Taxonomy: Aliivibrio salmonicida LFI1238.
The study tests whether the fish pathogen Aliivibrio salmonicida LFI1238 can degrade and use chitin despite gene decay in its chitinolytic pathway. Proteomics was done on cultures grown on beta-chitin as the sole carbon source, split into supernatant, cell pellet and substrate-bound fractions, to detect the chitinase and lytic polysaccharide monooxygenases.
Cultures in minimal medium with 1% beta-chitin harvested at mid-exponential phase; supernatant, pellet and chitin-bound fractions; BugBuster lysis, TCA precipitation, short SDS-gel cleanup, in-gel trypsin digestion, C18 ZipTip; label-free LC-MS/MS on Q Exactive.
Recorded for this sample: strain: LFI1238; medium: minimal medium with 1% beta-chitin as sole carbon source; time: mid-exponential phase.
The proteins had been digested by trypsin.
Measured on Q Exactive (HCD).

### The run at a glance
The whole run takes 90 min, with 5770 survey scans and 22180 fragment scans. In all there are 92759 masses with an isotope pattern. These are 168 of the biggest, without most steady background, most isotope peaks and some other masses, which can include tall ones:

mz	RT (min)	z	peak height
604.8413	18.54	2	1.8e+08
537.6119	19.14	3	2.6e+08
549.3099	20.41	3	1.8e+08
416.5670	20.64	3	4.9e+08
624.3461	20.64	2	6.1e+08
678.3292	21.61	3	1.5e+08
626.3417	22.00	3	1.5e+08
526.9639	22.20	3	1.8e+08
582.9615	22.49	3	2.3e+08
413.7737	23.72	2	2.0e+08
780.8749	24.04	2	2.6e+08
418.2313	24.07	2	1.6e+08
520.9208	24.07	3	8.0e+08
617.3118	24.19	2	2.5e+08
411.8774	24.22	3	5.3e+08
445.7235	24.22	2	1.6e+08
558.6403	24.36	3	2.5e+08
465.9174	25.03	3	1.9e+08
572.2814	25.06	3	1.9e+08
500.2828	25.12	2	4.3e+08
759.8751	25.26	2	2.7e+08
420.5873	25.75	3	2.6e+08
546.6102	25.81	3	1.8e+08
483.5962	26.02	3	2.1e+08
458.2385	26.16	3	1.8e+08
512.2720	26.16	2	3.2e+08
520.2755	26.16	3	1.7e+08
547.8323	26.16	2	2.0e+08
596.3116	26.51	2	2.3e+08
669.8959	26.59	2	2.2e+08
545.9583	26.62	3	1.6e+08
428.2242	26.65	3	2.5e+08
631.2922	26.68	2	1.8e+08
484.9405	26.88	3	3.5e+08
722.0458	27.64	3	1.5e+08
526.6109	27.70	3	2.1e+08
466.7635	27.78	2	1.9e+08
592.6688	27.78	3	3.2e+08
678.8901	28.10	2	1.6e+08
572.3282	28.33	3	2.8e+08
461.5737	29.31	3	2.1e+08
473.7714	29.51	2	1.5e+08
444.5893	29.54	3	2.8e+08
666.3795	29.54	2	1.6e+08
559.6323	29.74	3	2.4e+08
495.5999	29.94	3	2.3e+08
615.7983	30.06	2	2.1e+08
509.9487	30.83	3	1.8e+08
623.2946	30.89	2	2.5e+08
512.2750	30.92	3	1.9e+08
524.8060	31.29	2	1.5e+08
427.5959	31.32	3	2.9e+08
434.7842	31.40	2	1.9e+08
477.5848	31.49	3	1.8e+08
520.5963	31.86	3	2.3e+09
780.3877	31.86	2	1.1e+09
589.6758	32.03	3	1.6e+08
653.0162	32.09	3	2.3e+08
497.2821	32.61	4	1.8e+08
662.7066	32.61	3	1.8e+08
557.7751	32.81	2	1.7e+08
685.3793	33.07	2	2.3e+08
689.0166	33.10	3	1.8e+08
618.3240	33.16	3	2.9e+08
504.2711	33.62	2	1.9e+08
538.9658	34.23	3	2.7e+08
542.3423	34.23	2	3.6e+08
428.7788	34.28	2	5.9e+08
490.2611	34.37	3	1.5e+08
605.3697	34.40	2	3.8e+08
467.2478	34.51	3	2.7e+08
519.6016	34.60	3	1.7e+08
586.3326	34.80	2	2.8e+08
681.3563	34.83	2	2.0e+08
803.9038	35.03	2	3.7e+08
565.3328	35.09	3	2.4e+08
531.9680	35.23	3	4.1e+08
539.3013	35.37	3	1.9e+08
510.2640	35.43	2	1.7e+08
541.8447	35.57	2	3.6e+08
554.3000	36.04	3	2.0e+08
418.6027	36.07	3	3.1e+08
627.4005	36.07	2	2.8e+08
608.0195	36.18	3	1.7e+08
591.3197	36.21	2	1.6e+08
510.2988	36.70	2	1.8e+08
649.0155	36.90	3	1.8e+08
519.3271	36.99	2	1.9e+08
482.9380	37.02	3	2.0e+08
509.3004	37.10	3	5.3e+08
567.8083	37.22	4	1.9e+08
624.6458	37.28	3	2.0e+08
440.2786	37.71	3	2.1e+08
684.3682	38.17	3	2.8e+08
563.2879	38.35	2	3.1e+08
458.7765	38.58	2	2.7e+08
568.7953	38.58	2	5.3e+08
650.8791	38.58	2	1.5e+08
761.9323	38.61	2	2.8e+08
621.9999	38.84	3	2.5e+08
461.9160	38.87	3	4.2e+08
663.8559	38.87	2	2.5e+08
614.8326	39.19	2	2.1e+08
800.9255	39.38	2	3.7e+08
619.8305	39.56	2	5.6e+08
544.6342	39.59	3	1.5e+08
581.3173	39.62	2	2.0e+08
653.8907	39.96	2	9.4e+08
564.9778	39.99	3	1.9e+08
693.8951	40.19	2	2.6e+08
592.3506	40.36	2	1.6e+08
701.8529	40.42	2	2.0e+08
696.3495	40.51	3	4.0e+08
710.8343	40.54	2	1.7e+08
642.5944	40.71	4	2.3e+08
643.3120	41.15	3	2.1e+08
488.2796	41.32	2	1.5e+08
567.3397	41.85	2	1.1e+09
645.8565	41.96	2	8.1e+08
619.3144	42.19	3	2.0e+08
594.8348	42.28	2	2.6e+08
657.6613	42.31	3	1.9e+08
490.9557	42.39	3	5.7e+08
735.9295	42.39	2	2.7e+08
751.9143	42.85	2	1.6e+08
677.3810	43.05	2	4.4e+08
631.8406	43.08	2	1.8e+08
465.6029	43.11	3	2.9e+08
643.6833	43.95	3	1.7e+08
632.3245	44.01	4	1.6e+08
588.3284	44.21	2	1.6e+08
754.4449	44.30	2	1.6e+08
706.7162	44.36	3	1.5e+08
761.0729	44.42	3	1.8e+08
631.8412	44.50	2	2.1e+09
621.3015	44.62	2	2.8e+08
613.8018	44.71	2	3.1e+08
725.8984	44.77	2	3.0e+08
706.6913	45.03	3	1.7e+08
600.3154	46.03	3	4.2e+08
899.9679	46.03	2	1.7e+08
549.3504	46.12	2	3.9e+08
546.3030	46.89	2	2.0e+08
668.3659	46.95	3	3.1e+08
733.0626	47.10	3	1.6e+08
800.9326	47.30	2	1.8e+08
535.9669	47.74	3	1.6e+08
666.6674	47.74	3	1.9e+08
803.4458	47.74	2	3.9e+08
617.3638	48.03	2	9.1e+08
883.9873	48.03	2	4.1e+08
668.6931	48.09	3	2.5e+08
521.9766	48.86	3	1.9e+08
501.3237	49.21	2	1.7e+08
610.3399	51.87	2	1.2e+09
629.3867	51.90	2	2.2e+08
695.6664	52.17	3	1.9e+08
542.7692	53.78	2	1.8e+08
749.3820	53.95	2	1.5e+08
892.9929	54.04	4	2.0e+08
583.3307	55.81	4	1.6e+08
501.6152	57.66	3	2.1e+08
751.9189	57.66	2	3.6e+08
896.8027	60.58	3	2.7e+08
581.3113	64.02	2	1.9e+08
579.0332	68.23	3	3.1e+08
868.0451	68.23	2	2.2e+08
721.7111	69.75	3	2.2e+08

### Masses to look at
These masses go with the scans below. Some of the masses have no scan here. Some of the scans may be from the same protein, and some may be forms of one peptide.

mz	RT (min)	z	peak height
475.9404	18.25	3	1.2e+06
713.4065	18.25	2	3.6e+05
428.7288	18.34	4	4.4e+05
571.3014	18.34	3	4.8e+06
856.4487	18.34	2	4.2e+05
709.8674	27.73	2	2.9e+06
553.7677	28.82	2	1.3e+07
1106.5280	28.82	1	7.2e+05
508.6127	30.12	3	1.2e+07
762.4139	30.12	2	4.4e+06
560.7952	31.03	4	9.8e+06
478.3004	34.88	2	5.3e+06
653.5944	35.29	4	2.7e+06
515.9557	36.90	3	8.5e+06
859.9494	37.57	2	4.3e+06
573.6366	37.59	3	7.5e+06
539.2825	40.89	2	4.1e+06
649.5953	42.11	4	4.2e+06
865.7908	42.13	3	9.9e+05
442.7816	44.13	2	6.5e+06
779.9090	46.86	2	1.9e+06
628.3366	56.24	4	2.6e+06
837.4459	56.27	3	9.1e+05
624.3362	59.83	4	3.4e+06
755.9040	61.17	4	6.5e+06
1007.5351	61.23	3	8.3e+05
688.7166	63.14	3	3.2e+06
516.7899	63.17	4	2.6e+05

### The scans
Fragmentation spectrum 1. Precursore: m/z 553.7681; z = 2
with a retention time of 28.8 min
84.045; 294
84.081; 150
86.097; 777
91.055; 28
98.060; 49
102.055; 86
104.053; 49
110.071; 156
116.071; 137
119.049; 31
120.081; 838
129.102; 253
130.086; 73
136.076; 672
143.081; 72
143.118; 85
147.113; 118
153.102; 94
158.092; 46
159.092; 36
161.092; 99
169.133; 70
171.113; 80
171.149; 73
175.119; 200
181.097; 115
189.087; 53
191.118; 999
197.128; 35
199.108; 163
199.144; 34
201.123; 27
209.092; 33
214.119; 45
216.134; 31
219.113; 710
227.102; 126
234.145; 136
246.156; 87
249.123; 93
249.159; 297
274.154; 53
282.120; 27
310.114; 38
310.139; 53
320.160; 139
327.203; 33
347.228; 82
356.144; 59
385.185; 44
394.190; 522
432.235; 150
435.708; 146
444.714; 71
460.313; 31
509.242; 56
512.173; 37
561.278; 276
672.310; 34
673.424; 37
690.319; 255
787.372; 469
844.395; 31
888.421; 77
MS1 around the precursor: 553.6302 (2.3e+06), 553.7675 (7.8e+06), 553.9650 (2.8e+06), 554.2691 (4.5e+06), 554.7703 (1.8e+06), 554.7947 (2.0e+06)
Best match: AFTPEEWAR - 99%
From: BolA-like protein (VSAL_I0510, B6EMB4)
Assignments:
191.118	a2+
120.081	imm(F)
219.113	b2+
394.190	y6++
787.372	y6+
84.045	imm(E-H2O)
561.278	y4+
690.319	y5+
175.119	y1+
199.108	internal TP
432.235	y3+
435.708	y7-H2O++
320.160	b3+
227.102	internal PE
181.097	internal TP-H2O
249.123	internal FT
246.156	y2+
102.055	imm(E)
171.113	internal TP-CO
888.421	y7+
444.714	y7++
356.144	internal PEE
509.242	y8-H2O++
158.092	y1-NH3+
385.185	y6-H2O++
159.092	imm(W)
672.310	y5-H2O+
209.092	internal PE-H2O

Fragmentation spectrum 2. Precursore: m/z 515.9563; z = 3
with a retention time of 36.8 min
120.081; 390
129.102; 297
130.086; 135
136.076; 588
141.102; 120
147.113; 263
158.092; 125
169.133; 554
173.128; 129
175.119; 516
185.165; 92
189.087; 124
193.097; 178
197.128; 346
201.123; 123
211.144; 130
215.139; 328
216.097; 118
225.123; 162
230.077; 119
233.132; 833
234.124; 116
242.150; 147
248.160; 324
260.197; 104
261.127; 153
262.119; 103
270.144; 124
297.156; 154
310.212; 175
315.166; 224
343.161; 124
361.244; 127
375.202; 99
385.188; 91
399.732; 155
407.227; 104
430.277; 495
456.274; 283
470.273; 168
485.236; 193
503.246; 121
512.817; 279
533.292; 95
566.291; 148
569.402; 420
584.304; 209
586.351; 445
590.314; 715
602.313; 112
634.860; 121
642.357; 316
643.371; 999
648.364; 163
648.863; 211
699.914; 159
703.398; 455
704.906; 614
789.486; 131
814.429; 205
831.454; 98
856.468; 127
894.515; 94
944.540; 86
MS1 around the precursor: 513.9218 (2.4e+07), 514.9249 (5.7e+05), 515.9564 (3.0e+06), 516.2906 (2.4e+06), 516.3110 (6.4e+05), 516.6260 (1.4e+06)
Best match: M[Oxidation]INFLLRPDIAAR - 99%
From: Putrescine-binding periplasmic protein (potD, B6ELV0)
Assignments:
643.371	y11++
233.132	a2+
175.119	y1+
430.277	y4+
586.351	y10++
120.081	imm(F)
197.128	b2-CH4SO+
642.357	y6+
456.274	y8++
512.817	y9++
699.914	y12++
399.732	y7++
261.127	b2+
158.092	y1-NH3+
634.860	y11-NH3++
375.202	internal INF
894.515	y8-NH3+
Probably co-isolated: TSVNTVIQIGGDITK [z=3] - y1+ 147.113, b2+ 189.087, y2+ 248.160, y3+ 361.244, b5+ 503.246, y5+ 533.292, y6+ 590.314, b6+ 602.313, y7+ 703.398, y8+ 831.454, y9+ 944.540

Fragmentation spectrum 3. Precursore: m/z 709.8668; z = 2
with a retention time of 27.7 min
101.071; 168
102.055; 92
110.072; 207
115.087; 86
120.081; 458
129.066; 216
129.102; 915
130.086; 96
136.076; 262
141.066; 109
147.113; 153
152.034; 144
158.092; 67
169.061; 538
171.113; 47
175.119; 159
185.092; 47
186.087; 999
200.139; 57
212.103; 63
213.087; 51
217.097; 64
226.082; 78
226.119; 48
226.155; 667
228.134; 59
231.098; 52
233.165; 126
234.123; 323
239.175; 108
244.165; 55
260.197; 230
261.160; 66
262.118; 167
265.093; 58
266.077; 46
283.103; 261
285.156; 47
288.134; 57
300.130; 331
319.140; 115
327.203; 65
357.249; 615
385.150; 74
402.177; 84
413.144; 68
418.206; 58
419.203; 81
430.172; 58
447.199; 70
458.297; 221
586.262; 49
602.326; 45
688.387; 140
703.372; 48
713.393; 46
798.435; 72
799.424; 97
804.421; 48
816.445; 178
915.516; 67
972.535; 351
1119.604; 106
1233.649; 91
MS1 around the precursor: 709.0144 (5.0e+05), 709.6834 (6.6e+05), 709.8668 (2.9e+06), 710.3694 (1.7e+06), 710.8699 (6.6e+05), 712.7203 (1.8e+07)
Best match: GQNFGVQTETPKI - 99%
From: Chorismate synthase (aroC, B6EII3)
Assignments:
186.087	b2+
226.155	internal PK
357.249	y3+
169.061	b2-NH3+
120.081	imm(F)
972.535	y9+
300.130	b3+
234.123	internal NF-CO
283.103	b3-NH3+
260.197	y2+
458.297	y4+
816.445	y7+
101.071	imm(Q)
262.118	internal NF
688.387	y6+
319.140	internal NFG
1119.604	y10+
799.424	y7-NH3+
102.055	imm(E)
1233.649	y11+
419.203	a4+
798.435	y7-H2O+
447.199	b4+
915.516	y8+
158.092	a2+
327.203	internal TPK
228.134	internal VQ
418.206	internal NFGV
430.172	b4-NH3+
200.139	internal VQ-CO
231.098	internal TE
213.087	internal TE-H2O
586.262	b6-NH3+
285.156	internal GVQ

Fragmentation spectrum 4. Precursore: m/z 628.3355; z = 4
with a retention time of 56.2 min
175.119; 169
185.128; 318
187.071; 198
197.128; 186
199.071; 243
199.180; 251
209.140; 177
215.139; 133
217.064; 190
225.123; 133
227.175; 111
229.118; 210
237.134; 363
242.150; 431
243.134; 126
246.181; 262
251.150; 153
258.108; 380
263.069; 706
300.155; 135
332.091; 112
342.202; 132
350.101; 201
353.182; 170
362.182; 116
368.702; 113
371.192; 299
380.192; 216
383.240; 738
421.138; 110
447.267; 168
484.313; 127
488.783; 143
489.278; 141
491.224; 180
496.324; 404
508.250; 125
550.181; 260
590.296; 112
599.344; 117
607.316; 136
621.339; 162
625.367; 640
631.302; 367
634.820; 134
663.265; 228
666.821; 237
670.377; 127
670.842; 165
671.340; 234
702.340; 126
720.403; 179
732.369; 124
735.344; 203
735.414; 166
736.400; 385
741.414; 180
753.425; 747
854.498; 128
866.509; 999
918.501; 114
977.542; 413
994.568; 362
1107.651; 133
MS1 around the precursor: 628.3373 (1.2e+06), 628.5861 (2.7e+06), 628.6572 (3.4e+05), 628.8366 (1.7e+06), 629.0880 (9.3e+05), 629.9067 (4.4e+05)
Best match: M[Oxidation]DSAEIKELLDAALQLQEIHVK - 99%
From: BolA-like protein (VSAL_I0510, B6EMB4)
Assignments:
866.509	y7+
753.425	y6+
383.240	y3+
263.069	b2+
625.367	y5+
242.150	internal LQ
977.542	y8-NH3+
496.324	y4+
736.400	y6-NH3+
258.108	internal QE
631.302	b11++
237.134	internal HV
994.568	y8+
185.128	internal AL
371.192	internal LQE
246.181	y2+
550.181	b5+
199.180	internal LL-CO
199.071	b2-CH4SO+
666.821	b12++
663.265	b6+
380.192	internal EIH
229.118	internal LD
350.101	b3+
187.071	internal DA
209.140	internal HV-CO
353.182	internal LQE-H2O
735.414	y6-H2O+
251.150	internal IH
488.783	y8-H2O++
489.278	y8-NH3++
300.155	internal LDA
215.139	internal EI-CO
1107.651	y9+
225.123	internal EI-H2O
342.202	internal LLD
484.313	internal IKEL
702.340	b13++
243.134	internal EI
508.250	internal QEIH
362.182	internal EIH-H2O
368.702	y6-NH3++
332.091	b3-H2O+
227.175	internal LL
421.138	b4+

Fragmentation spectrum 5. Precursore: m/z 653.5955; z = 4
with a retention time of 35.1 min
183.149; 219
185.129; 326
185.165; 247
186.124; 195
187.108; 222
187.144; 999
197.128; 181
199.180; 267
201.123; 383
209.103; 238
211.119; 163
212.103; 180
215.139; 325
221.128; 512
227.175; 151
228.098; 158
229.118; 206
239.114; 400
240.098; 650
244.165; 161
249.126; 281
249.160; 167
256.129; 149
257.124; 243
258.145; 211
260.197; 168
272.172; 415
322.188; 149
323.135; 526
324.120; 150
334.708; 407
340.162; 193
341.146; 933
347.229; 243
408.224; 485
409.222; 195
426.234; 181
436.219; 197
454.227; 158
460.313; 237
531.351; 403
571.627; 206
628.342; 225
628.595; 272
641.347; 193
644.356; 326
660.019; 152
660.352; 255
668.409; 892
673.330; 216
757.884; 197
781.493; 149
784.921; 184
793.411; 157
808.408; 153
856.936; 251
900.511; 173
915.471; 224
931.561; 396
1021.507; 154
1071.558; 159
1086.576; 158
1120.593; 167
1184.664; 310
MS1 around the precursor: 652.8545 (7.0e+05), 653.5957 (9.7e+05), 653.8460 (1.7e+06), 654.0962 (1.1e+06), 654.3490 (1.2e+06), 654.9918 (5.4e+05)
Best match: QQTIYGPLM[Oxidation]EHISTNTIHALSIK - 99%
From: BolA-like protein (VSAL_I0510, B6EMB4)
Assignments:
341.146	b3-NH3+
668.409	y6+
240.098	b2-NH3+
334.708	y6++
531.351	y5+
239.114	b2-H2O+
1184.664	y11+
660.352	y18+++ M+1
347.229	y3+
257.124	b2+
460.313	y4+
673.330	b6-H2O+
409.222	internal HALS
340.162	b3-H2O+
260.197	y2+
454.227	b4-NH3+
660.019	y18+++
781.493	y7+
322.188	internal IHA

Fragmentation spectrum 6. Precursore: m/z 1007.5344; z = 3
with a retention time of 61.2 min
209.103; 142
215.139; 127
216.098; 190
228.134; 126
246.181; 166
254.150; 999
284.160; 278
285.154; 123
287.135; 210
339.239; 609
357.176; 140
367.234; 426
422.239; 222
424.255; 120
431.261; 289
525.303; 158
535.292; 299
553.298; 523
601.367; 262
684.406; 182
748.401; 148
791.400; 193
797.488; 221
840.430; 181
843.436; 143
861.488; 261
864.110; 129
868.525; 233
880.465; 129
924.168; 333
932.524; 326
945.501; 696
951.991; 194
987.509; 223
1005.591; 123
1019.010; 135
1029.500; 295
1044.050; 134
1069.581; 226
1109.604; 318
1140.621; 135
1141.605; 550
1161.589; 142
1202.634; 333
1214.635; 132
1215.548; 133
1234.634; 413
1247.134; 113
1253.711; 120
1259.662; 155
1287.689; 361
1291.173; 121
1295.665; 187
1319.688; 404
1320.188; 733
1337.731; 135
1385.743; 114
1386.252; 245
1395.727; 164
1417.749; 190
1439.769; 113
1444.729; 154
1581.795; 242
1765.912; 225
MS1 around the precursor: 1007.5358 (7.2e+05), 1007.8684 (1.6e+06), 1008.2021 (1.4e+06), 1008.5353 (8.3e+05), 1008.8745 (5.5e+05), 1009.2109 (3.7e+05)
Best match: SVPVGLGEPVFDRLDADIAHALM[Oxidation]GINAVK - 99%
From: Chorismate synthase (aroC, B6EII3)
Assignments:
254.150	internal PVG
1320.188	y25++ M+1
945.501	y27+++
1141.605	y21++
553.298	internal PVGLGE
367.234	internal PVGL
1234.634	y23++
1319.688	y25++
1287.689	y25-CH4SO++
1202.634	y23-CH4SO++
932.524	y9+
1109.604	y21-CH4SO++
535.292	y10++
431.261	y4+
284.160	b3+
601.367	y6+
861.488	y8+
1386.252	y27-CH4SO++ M+1
868.525	y9-CH4SO+
1069.581	y10+
422.239	b5-H2O+
797.488	y8-CH4SO+
1417.749	y27++
1295.665	b25++
684.406	y7-CH4SO+
246.181	y2+
748.401	y7+
357.176	internal GLGE
1140.621	y11+
228.134	internal GLG
1005.591	y10-CH4SO+
285.154	internal GIN
1291.173	y24++
1253.711	y12+
424.255	internal PVGLG
1385.743	y27-CH4SO++
1439.769	y14+

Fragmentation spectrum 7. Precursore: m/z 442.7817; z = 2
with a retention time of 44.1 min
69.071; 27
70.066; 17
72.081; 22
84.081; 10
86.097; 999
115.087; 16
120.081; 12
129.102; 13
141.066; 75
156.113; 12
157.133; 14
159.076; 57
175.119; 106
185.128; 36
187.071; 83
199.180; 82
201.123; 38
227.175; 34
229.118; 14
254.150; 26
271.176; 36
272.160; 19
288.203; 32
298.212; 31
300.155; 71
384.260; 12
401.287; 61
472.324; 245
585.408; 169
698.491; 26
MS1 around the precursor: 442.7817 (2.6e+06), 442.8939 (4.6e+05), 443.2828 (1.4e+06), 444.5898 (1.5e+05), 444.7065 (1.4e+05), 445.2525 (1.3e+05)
Best match: ADILALIR - 99%
From: Elongation factor P--(R)-beta-lysine ligase (epmA, B6EMR7)
Assignments:
86.097	imm(L/I)
472.324	y4+
585.408	y5+
175.119	y1+
187.071	b2+
199.180	internal IL-CO
300.155	b3+
401.287	y3+
159.076	a2+
201.123	internal DI-CO
185.128	internal LA
271.176	y2-NH3+
227.175	internal IL
288.203	y2+
298.212	internal ILA
698.491	y6+
272.160	a3+
157.133	internal LA-CO
229.118	internal DI
384.260	y3-NH3+

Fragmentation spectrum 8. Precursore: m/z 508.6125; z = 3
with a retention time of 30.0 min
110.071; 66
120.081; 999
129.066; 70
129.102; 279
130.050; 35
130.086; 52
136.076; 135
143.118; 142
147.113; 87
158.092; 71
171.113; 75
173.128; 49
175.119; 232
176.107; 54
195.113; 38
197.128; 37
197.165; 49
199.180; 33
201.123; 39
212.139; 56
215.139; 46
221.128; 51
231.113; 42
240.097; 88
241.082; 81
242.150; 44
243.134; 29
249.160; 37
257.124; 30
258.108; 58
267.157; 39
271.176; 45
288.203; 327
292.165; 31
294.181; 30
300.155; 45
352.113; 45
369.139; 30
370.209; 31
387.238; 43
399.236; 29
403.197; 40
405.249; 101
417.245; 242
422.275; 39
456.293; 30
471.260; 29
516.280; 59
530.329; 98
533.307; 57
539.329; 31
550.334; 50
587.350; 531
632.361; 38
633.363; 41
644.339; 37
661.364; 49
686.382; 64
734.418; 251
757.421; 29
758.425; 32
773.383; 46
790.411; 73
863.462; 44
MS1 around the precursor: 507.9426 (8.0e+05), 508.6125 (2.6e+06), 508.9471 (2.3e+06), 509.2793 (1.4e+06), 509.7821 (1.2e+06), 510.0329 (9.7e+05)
Best match: KYLQQEFGIEIR - 99%
From: Chorismate synthase (aroC, B6EII3)
Assignments:
120.081	imm(F)
587.350	y5+
288.203	y2+
734.418	y6+
417.245	y3+
175.119	y1+
143.118	internal GI-CO
136.076	imm(Y)
405.249	b3+
530.329	y4+
240.097	internal QE-H2O
171.113	internal GI
790.411	b6+
158.092	y1-NH3+
516.280	b4-NH3+
258.108	internal QE
533.307	b4+
661.364	b5+
773.383	b6-NH3+
215.139	internal IE-CO
300.155	internal GIE
271.176	y2-NH3+
863.462	y7+
242.150	internal LQ
387.238	b3-H2O+
267.157	b4++
644.339	b5-NH3+
292.165	b2+
370.209	internal LQQ
294.181	y5++
257.124	internal QQ
399.236	y3-H2O+
243.134	internal IE

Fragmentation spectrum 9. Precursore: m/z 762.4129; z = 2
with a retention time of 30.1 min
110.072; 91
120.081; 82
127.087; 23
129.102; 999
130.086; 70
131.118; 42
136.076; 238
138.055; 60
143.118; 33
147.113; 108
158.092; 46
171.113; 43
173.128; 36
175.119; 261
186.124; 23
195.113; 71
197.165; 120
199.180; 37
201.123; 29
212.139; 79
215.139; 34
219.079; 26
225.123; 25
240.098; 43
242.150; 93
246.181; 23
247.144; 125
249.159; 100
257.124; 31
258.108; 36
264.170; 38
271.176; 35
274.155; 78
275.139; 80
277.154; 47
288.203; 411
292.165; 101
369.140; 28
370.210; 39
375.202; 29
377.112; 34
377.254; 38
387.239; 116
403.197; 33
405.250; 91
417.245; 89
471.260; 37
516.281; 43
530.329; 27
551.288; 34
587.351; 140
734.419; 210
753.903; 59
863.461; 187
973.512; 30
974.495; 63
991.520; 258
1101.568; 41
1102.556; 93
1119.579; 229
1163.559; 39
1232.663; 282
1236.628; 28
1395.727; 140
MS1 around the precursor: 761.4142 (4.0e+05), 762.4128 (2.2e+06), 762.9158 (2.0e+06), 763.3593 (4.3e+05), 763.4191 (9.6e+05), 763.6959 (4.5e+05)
Same neutral mass as scan 8, in a different charge state and at about the same time. The peaks in common include that scan's b3+, y1+, y2+, y3+, y4+, y5+, y6+ and y7+.
Best match: KYLQQEFGIEIR - 99%
From: Chorismate synthase (aroC, B6EII3)
Assignments:
288.203	y2+
1232.663	y10+
175.119	y1+
991.520	y8+
136.076	imm(Y)
1119.579	y9+
734.419	y6+
863.461	y7+
1395.727	y11+
587.351	y5+
387.239	b3-H2O+
292.165	b2+
249.159	internal YL-CO
1102.556	y9-NH3+
242.150	internal LQ
405.250	b3+
417.245	y3+
120.081	imm(F)
275.139	b2-NH3+
274.155	b2-H2O+
974.495	y8-NH3+
753.903	p-NH3++
277.154	internal YL
158.092	y1-NH3+
516.281	b4-NH3+
240.098	internal QE-H2O
171.113	internal GI
1101.568	y9-H2O+
370.210	internal LQQ
377.254	a3+
264.170	a2+
258.108	internal QE
271.176	y2-NH3+
551.288	y9-H2O++
143.118	internal GI-CO
257.124	internal QQ
973.512	y8-H2O+
1236.628	b10+
530.329	y4+

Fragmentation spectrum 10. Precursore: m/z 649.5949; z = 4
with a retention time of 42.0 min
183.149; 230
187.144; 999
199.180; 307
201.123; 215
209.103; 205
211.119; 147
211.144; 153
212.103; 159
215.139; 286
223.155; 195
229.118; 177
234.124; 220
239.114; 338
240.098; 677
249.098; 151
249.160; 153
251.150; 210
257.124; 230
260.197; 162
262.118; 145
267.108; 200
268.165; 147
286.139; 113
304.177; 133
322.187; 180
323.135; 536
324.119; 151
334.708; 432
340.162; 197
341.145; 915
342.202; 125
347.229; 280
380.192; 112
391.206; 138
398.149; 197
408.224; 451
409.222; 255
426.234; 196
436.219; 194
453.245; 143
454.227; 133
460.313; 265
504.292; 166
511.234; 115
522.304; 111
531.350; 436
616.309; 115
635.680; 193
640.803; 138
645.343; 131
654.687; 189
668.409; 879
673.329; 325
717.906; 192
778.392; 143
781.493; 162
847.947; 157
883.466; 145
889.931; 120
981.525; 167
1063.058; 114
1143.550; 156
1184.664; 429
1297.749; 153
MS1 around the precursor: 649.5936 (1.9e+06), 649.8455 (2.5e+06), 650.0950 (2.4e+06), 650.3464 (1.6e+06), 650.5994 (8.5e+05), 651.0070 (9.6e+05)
Against scan 5, the neutral mass is about 16.00 Da lighter. Recurring here: scan 5's y2+, y3+, y4+, y5+, y6+, y6++, y7+ and y11+. Moved by the same mass, divided by the ion's charge: that scan's y18+++ to 654.687.
Best match: QQTIYGPLMEHISTNTIHALSIK - 99%
From: BolA-like protein (VSAL_I0510, B6EMB4)
Assignments:
187.144	internal TI-CO
341.145	b3-NH3+
668.409	y6+
240.098	b2-NH3+
531.350	y5+
334.708	y6++
1184.664	y11+
239.114	b2-H2O+
673.329	b6-H2O+
215.139	internal TI
347.229	y3+
460.313	y4+
409.222	internal HALS
183.149	internal PL-CO
257.124	b2+
201.123	internal IS
251.150	internal HI
209.103	internal HA
267.108	internal EH
398.149	internal MEH
340.162	b3-H2O+
223.155	internal HI-CO
635.680	y17+++
717.906	y13++
654.687	y18+++
322.187	internal IHA
981.525	y18++
260.197	y2+
781.493	y7+
847.947	y15++
1143.550	b10-H2O+
1297.749	y12+
211.144	internal PL
249.098	internal EH-H2O
268.165	internal GPL
883.466	b8-H2O+
453.245	b4-H2O+
640.803	b11-H2O++
454.227	b4-NH3+
645.343	p-NH3++++
511.234	internal LMEH
616.309	b5-H2O+
1063.058	y19++
380.192	internal EHI

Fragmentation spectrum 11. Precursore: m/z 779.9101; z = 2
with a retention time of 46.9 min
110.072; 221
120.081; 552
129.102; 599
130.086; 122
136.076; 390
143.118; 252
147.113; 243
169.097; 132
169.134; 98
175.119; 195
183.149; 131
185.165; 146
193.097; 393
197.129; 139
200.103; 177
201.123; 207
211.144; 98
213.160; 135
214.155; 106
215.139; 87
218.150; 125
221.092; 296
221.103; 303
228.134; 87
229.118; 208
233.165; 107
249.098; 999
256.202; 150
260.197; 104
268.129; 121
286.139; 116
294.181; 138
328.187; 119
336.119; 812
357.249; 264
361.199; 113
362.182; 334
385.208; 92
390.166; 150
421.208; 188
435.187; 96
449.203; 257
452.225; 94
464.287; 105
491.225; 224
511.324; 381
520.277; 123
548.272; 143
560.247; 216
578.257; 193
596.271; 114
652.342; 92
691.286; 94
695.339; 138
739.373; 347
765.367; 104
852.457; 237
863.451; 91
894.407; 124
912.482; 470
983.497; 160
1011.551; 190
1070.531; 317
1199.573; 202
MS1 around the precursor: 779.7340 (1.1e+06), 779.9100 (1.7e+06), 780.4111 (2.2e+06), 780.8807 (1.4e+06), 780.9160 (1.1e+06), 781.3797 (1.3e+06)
Best match: GYDLVVPSTYFVAK - 99%
From: Putrescine-binding periplasmic protein (potD, B6ELV0)
Assignments:
336.119	b3+
129.102	y1-H2O+
120.081	imm(F)
912.482	y8+
193.097	a2+
136.076	imm(Y)
221.092	b2+
449.203	b4+
147.113	y1+
201.123	y2-NH3+
1011.551	y9+
421.208	a4+
548.272	b5+
695.339	internal PSTYFV
218.150	y2+
520.277	a5+
130.086	y1-NH3+
268.129	internal PST-H2O
328.187	internal DLV
286.139	internal PST
596.271	internal PSTYF
464.287	y4+
385.208	internal VPST

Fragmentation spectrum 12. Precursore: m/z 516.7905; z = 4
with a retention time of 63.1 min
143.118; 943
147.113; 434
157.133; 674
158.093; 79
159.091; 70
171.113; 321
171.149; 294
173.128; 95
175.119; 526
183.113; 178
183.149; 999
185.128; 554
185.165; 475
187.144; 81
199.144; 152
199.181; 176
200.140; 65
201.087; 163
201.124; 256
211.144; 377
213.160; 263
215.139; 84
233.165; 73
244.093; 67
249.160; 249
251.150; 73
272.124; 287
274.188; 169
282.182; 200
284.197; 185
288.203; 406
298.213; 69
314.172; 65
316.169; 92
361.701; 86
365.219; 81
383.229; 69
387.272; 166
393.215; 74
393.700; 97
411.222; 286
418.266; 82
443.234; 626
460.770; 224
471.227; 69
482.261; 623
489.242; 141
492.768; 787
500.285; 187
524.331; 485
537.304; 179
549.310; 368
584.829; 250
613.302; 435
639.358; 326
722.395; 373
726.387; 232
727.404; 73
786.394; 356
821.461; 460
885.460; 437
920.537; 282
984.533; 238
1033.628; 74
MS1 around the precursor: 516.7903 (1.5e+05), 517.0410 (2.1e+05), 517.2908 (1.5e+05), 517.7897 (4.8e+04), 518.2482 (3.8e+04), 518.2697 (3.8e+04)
Best match: AVPIAEAMLAIVVM[Oxidation]DHLVR - 99%
From: Chorismate synthase (aroC, B6EII3)
Assignments:
143.118	a2+
492.768	y8++
443.234	y7++
482.261	internal PIAEA
175.119	y1+
524.331	y4+
821.461	y7-CH4SO+
885.460	y7+
613.302	internal PIAEAM
722.395	y6-CH4SO+
549.310	y9++
786.394	y6+
639.358	y5+
171.113	b2+
272.124	internal AEA
411.222	internal PIAE
920.537	y8-CH4SO+
584.829	y10++
984.533	y8+
460.770	y8-CH4SO++
282.182	internal PIA
284.197	internal AIV
274.188	y2+
387.272	y3+
393.700	y6++
316.169	internal AML
361.701	y6-CH4SO++
158.093	y1-NH3+
298.213	internal LAI
314.172	internal IAE

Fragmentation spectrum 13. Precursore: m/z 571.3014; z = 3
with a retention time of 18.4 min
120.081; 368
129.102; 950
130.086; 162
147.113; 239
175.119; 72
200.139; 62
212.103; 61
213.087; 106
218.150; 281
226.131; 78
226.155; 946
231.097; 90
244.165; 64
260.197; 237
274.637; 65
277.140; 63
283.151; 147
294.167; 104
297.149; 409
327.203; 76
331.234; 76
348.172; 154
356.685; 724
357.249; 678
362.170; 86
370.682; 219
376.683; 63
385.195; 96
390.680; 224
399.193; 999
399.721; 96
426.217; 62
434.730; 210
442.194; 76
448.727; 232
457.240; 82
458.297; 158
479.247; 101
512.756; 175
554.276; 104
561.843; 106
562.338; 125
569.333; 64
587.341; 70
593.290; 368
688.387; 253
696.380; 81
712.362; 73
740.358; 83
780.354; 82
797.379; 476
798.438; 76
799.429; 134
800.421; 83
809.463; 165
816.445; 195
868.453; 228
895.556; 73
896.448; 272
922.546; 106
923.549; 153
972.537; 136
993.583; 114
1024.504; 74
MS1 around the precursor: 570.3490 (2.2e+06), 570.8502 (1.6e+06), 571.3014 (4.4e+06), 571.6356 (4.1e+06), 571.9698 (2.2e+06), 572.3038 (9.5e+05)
Relative to scan 3, this peptide measures about 293.16 Da heavier. The peaks in common include scan 3's y2+, y3+, y4+, y6+, y7+ and y9+. Moved by the same mass: scan 3's b2+ to 479.247 (b4+ here), b3+ to 593.290 (b5+ here), b4+ to 740.358 (b6+ here).
Best match: HRGQNFGVQTETPKI - 99%
From: Chorismate synthase (aroC, B6EII3)
Assignments:
399.193	b7++
226.155	internal PK
357.249	y3+
797.379	b7+
297.149	b5++
120.081	imm(F)
593.290	b5+
896.448	b8+
688.387	y6+
260.197	y2+
448.727	b8++
868.453	a8+
390.680	b7-NH3++
370.682	b6++
816.445	y7+
512.756	b9++
458.297	y4+
972.537	y9+
213.087	internal TE-H2O
294.167	b2+
554.276	b10-H2O++
479.247	b4+
399.721	y7-H2O++
231.097	internal TE
362.170	b6-NH3++
740.358	b6+
780.354	b7-NH3+
798.438	y7-H2O+
327.203	internal TPK
1024.504	b9+
712.362	a6+
587.341	y5+
569.333	y5-H2O+
277.140	b2-NH3+
Probably co-isolated: QLRPNSLLAK [z=2] - y1+ 147.113, y2+ 218.150, y3+ 331.234, b6+ 696.380, b7+ 809.463, b8+ 922.546, b9+ 993.583

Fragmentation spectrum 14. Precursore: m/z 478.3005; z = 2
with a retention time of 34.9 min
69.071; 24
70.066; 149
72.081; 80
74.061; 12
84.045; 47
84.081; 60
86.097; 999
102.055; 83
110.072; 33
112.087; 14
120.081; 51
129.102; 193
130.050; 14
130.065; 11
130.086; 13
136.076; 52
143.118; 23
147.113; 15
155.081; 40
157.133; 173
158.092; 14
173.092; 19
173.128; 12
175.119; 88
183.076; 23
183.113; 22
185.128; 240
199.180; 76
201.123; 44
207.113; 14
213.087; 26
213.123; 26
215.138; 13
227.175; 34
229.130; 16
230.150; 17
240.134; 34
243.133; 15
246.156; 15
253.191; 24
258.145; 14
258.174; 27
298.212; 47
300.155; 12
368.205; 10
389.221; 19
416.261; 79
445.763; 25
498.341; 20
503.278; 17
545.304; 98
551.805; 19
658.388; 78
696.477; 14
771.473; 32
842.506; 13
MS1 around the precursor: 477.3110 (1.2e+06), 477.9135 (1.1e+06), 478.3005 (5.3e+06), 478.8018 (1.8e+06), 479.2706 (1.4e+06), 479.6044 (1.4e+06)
Best match: IAILEGIAR - 99%
From: Antitoxin (VSAL_II0542, B6ERG3)
Assignments:
86.097	imm(L/I)
185.128	b2+
157.133	a2+
545.304	y5+
175.119	y1+
102.055	imm(E)
416.261	y4+
658.388	y6+
199.180	internal IL-CO
298.212	b3+
84.045	imm(E-H2O)
227.175	internal IL
771.473	y7+
229.130	y2-NH3+
246.156	y2+
243.133	internal LE
158.092	y1-NH3+
112.087	imm(R-NH3)
842.506	y8+
215.138	internal LE-CO
300.155	internal LEG

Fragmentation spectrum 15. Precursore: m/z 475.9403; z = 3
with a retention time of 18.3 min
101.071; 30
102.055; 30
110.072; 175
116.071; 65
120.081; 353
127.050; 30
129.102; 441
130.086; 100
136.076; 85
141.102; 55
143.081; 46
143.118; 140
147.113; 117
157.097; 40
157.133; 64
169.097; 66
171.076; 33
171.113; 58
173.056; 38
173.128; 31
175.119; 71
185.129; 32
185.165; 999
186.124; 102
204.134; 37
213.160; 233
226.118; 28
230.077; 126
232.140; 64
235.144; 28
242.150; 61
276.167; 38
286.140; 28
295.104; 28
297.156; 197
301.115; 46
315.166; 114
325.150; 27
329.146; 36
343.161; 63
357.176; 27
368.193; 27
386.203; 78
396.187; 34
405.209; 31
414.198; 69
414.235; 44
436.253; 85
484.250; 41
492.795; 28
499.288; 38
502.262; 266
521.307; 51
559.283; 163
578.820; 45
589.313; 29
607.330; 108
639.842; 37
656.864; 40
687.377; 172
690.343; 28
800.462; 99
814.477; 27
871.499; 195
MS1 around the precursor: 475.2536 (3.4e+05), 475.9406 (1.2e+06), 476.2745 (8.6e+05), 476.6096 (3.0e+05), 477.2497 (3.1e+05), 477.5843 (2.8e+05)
Best match: QATKILSELHASK - 90%
From: Antitoxin (VSAL_II0542, B6ERG3)
Assignments:
129.102	y1-H2O+
871.499	b8+
110.072	imm(H)
147.113	y1+
130.086	y1-NH3+
436.253	b8++
386.203	y7++
499.288	y9++
101.071	a1+
102.055	imm(E)
492.795	b9++

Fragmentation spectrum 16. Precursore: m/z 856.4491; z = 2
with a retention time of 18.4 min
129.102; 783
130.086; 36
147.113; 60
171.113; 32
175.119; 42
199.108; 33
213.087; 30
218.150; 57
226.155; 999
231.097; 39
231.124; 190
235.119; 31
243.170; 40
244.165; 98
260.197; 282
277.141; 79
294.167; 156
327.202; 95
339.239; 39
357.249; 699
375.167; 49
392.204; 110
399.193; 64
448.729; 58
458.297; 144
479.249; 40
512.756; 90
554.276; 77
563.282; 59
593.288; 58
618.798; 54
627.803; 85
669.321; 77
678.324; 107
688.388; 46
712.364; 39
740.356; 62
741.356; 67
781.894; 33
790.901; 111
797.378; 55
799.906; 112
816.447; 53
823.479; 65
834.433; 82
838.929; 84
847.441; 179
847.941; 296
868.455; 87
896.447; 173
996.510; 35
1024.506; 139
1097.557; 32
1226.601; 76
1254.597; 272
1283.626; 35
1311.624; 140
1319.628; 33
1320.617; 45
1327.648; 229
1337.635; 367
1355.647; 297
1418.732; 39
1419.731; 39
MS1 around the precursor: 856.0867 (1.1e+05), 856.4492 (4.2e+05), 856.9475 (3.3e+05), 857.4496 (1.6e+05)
The same neutral mass as scan 13, at another charge and at about the same time. The peaks in common include scan 13's b8++, b9+, b9++, y2+, y3+, y4+, y6+ and y7+.
Best match: HRGQNFGVQTETPKI - 99%
From: Chorismate synthase (aroC, B6EII3)
Assignments:
226.155	internal PK
357.249	y3+
1337.635	b12-H2O+
1355.647	b12+
847.941	p-NH3++
260.197	y2+
1254.597	b11+
1327.648	a12+
847.441	p-H2O++
896.447	b8+
294.167	b2+
458.297	y4+
1024.506	b9+
790.901	b14++
678.324	b12++
327.202	internal TPK
512.756	b9++
868.455	a8+
627.803	b11++
277.141	b2-NH3+
554.276	b10-H2O++
669.321	b12-H2O++
1226.601	a11+
399.193	b7++
740.356	b6+
563.282	b10++
448.729	b8++
593.288	b5+
797.378	b7+
618.798	b11-H2O++
816.447	y7+
688.388	y6+
479.249	b4+
243.170	y2-NH3+
231.097	internal TE
712.364	a6+
339.239	y3-H2O+
1419.731	y13+ M+1
1418.732	y13+
996.510	a9+
199.108	internal TP
781.894	b14-H2O++
171.113	internal TP-CO
213.087	internal TE-H2O

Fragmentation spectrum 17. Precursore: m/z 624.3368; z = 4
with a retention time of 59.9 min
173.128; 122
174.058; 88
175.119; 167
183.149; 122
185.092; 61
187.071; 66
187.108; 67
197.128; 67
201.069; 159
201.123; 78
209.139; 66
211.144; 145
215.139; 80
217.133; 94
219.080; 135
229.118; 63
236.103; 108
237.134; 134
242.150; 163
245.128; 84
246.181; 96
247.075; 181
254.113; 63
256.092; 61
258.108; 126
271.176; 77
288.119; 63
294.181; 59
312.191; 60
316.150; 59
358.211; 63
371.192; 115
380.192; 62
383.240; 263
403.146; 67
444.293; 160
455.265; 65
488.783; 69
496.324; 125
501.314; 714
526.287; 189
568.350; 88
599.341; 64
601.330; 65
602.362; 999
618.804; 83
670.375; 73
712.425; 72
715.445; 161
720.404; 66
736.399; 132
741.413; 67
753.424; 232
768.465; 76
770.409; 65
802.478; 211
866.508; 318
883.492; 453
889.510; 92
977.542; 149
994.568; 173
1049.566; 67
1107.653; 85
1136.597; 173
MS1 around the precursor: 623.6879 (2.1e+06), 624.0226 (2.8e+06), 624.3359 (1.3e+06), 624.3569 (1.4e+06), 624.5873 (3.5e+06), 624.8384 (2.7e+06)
Against scan 4, the neutral mass is about 15.99 Da lighter. The peaks in common include scan 4's y2+, y3+, y4+, y6+, y7+, y8+ and y9+. Moved by the same mass: that scan's b2+ to 247.075.
Best match: MDSAEIKELLDAALQLQEIHVK - 90%
From: BolA-like protein (VSAL_I0510, B6EMB4)
Assignments:
866.508	y7+
383.240	y3+
753.424	y6+
247.075	b2+
994.568	y8+
977.542	y8-NH3+
219.080	a2+
736.399	y6-NH3+
258.108	internal DAA
496.324	y4+
371.192	internal LQE
246.181	y2+
1107.653	y9+
488.783	y8-H2O++
403.146	internal DSAE
288.119	internal SAE
380.192	internal EIH
Probably co-isolated: IPFPITVDPSSITGGVIR [z=3] - y1+ 175.119, b2+ 211.144, b3+ 358.211, y4+ 444.293, b4+ 455.265, y5+ 501.314, b5+ 568.350, y6+ 602.362, y7+ 715.445, b7+ 768.465, y8+ 802.478, b8+ 883.492, y9+ 889.510

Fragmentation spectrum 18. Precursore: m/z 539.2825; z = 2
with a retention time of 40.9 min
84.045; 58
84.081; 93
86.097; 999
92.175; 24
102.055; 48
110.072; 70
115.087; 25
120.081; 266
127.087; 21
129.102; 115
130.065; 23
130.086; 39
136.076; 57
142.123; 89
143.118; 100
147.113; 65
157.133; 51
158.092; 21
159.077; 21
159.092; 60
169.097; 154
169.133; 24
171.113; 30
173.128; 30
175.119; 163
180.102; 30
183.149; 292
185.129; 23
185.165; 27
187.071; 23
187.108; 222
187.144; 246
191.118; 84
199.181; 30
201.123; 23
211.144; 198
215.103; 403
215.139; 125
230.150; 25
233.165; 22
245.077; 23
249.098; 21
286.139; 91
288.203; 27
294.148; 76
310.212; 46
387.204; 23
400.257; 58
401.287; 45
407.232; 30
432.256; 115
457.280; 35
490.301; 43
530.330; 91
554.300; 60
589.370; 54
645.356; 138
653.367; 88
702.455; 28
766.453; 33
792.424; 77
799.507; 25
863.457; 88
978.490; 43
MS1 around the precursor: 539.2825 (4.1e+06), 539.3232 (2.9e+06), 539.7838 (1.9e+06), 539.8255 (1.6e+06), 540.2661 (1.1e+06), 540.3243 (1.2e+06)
Best match: VDAFDELIR - 99%
From: Chorismate synthase (aroC, B6EII3)
Assignments:
86.097	imm(L/I)
215.103	b2+
120.081	imm(F)
187.108	a2+
175.119	y1+
645.356	y5+
286.139	b3+
530.330	y4+
863.457	y7+
792.424	y6+
84.045	imm(E-H2O)
102.055	imm(E)
401.287	y3+
978.490	y8+
288.203	y2+
245.077	internal DE
187.071	internal DA
158.092	y1-NH3+
159.077	internal DA-CO

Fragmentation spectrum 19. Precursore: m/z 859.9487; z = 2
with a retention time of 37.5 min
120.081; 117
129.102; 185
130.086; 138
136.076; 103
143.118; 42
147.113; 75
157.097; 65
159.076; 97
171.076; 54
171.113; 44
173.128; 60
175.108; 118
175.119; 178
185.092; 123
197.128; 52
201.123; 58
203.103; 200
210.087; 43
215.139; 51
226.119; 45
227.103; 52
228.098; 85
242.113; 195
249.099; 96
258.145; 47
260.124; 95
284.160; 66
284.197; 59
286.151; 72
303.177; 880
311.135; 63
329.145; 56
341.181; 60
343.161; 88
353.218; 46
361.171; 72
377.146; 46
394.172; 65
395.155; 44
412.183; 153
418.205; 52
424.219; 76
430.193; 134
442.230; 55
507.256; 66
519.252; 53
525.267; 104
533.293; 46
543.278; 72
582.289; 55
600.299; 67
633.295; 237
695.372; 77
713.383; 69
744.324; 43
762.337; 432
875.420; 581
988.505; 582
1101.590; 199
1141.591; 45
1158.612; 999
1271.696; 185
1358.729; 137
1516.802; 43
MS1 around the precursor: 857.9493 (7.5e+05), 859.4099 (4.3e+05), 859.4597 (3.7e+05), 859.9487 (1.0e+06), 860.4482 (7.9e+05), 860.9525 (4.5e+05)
Best match: TTGTSIGLLIENTDQR - 99%
From: Chorismate synthase (aroC, B6EII3)
Assignments:
1158.612	y10+
303.177	y2+
988.505	y8+
875.420	y7+
762.337	y6+
633.295	y5+
203.103	b2+
1101.590	y9+
242.113	b3-H2O+
1271.696	y11+
175.119	y1+
1358.729	y12+
430.193	b5-H2O+
185.092	b2-H2O+
175.108	a2+
159.076	internal TG
260.124	b3+
343.161	b4-H2O+
361.171	b4+
543.278	b6-H2O+
286.151	y2-NH3+
713.383	b8-H2O+
600.299	b7-H2O+
173.128	internal SI-CO
284.197	internal IGL
201.123	internal SI
519.252	y4+
418.205	y3+
258.145	internal SIG
1141.591	y10-NH3+
171.113	internal IG
1516.802	y14+
744.324	y6-H2O+
143.118	internal IG-CO

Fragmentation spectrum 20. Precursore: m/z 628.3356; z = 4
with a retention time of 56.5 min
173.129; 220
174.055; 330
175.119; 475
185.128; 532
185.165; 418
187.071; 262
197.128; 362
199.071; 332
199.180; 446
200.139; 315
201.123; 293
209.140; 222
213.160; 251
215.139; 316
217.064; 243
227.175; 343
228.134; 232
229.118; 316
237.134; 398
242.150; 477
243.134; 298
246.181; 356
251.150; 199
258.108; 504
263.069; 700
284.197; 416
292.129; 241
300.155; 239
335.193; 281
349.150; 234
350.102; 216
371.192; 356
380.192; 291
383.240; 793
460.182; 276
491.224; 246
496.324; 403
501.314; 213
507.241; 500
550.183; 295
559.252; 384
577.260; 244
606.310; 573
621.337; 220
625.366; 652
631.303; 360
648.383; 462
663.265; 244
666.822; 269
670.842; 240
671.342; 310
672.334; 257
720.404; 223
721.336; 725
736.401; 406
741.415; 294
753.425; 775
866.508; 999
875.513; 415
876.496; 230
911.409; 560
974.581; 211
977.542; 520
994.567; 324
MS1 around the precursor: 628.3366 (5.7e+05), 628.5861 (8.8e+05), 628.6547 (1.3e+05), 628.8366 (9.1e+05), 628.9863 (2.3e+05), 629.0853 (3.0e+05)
Same precursor as scan 4 and at about the same time. Recurring here: scan 4's b12++, y2+, y3+, y4+, y5+, y6+, y7+ and y8+.
Best match: M[Oxidation]DSAEIKELLDAALQLQEIHVK - 99%
From: BolA-like protein (VSAL_I0510, B6EMB4)
Assignments:
866.508	y7+
383.240	y3+
753.425	y6+
263.069	b2+
625.366	y5+
977.542	y8-NH3+
258.108	internal DAA
736.401	y6-NH3+
496.324	y4+
631.303	b11++
246.181	y2+
371.192	internal LQE
199.071	b2-CH4SO+
994.567	y8+
550.183	b5+
380.192	internal EIH
666.822	b12++
663.265	b6+
300.155	internal LDA
350.102	b3+

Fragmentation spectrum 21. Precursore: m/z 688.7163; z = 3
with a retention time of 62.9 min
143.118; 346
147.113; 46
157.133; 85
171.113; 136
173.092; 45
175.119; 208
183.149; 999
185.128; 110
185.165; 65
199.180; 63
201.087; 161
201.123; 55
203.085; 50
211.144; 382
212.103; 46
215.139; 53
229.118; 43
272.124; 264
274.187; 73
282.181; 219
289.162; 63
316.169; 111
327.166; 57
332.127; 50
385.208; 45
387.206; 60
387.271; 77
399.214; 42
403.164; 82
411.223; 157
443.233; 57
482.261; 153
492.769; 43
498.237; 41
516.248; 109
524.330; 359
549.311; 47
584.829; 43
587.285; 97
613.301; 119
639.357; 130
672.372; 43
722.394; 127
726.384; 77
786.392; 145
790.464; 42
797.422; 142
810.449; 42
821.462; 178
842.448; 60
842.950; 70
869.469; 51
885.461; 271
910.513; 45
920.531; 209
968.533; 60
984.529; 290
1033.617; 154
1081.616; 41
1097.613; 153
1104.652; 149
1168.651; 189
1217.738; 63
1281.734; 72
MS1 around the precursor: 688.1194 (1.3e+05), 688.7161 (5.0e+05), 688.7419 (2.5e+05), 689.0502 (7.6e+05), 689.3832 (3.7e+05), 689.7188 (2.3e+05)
The same neutral mass as scan 12, at another charge and at about the same time. Recurring here: scan 12's y5+, y6+, y7+, y7++, y8+, y8++, y9++ and y10++.
Best match: AVPIAEAMLAIVVM[Oxidation]DHLVR - 99%
From: Chorismate synthase (aroC, B6EII3)
Assignments:
524.330	y4+
143.118	a2+
984.529	y8+
885.461	y7+
272.124	internal AEA
282.181	internal PIA
920.531	y8-CH4SO+
175.119	y1+
1168.651	y10+
821.462	y7-CH4SO+
411.223	internal PIAE
1033.617	y9-CH4SO+
1097.613	y9+
482.261	internal PIAEA
1104.652	y10-CH4SO+
786.392	y6+
171.113	b2+
639.357	y5+
722.394	y6-CH4SO+
613.301	internal PIAEAM
316.169	internal AML
403.164	internal AEAM
387.271	y3+
274.187	y2+
1281.734	y11+
842.950	y15++ M+1
1217.738	y11-CH4SO+
842.448	y15++
387.206	internal AMLA
443.233	y7++
332.127	internal EAM
549.311	y9++
385.208	internal IAEA
584.829	y10++
492.769	y8++
810.449	y15-CH4SO++

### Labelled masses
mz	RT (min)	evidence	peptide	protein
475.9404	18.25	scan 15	QATKILSELHASK	Antitoxin (B6ERG3)
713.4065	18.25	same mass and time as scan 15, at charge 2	QATKILSELHASK	Antitoxin (B6ERG3)
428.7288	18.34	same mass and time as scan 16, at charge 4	HRGQNFGVQTETPKI	aroC
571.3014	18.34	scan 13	HRGQNFGVQTETPKI	aroC
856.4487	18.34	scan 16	HRGQNFGVQTETPKI	aroC
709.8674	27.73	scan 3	GQNFGVQTETPKI	aroC
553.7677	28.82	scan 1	AFTPEEWAR	BolA-like protein (B6EMB4)
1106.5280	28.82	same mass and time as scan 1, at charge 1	AFTPEEWAR	BolA-like protein (B6EMB4)
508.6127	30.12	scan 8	KYLQQEFGIEIR	aroC
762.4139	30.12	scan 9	KYLQQEFGIEIR	aroC
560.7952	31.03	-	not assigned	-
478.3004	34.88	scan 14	IAILEGIAR	Antitoxin (B6ERG3)
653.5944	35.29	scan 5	QQTIYGPLM[Oxidation]EHISTNTIHALSIK	BolA-like protein (B6EMB4)
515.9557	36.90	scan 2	M[Oxidation]INFLLRPDIAAR	potD
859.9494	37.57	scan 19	TTGTSIGLLIENTDQR	aroC
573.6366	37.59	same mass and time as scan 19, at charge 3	TTGTSIGLLIENTDQR	aroC
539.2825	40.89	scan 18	VDAFDELIR	aroC
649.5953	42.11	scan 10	QQTIYGPLMEHISTNTIHALSIK	BolA-like protein (B6EMB4)
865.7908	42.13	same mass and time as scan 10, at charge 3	QQTIYGPLMEHISTNTIHALSIK	BolA-like protein (B6EMB4)
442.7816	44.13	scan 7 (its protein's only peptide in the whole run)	ADILALIR	epmA (rests on one peptide)
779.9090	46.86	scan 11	GYDLVVPSTYFVAK	potD
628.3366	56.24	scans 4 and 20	M[Oxidation]DSAEIKELLDAALQLQEIHVK	BolA-like protein (B6EMB4)
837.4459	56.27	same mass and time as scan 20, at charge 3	M[Oxidation]DSAEIKELLDAALQLQEIHVK	BolA-like protein (B6EMB4)
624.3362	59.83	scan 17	MDSAEIKELLDAALQLQEIHVK	BolA-like protein (B6EMB4)
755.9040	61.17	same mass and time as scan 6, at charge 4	SVPVGLGEPVFDRLDADIAHALM[Oxidation]GINAVK	aroC
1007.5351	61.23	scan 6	SVPVGLGEPVFDRLDADIAHALM[Oxidation]GINAVK	aroC
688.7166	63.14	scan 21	AVPIAEAMLAIVVM[Oxidation]DHLVR	aroC
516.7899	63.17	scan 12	AVPIAEAMLAIVVM[Oxidation]DHLVR	aroC

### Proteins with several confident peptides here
- Scans 1, 4, 5, 10, 17 and 20: 3 peptides of BolA-like protein (VSAL_I0510, B6EMB4). These scans cover residues 1-22 and 46-77 of its 85 residues.
- Scans 2 and 11: 2 peptides of Putrescine-binding periplasmic protein (potD, B6ELV0). These scans cover residues 94-107 and 292-304 of its 362 residues.
- Scans 3, 6, 8, 9, 12, 13, 16, 18, 19 and 21: 7 peptides of Chorismate synthase (aroC, B6EII3). These scans cover residues 76-91, 143-154, 186-194, 213-241 and 328-361 of its 361 residues.
- Scans 14 and 15: 2 peptides of Antitoxin (VSAL_II0542, B6ERG3). These scans cover residues 12-24 and 52-60 of its 84 residues.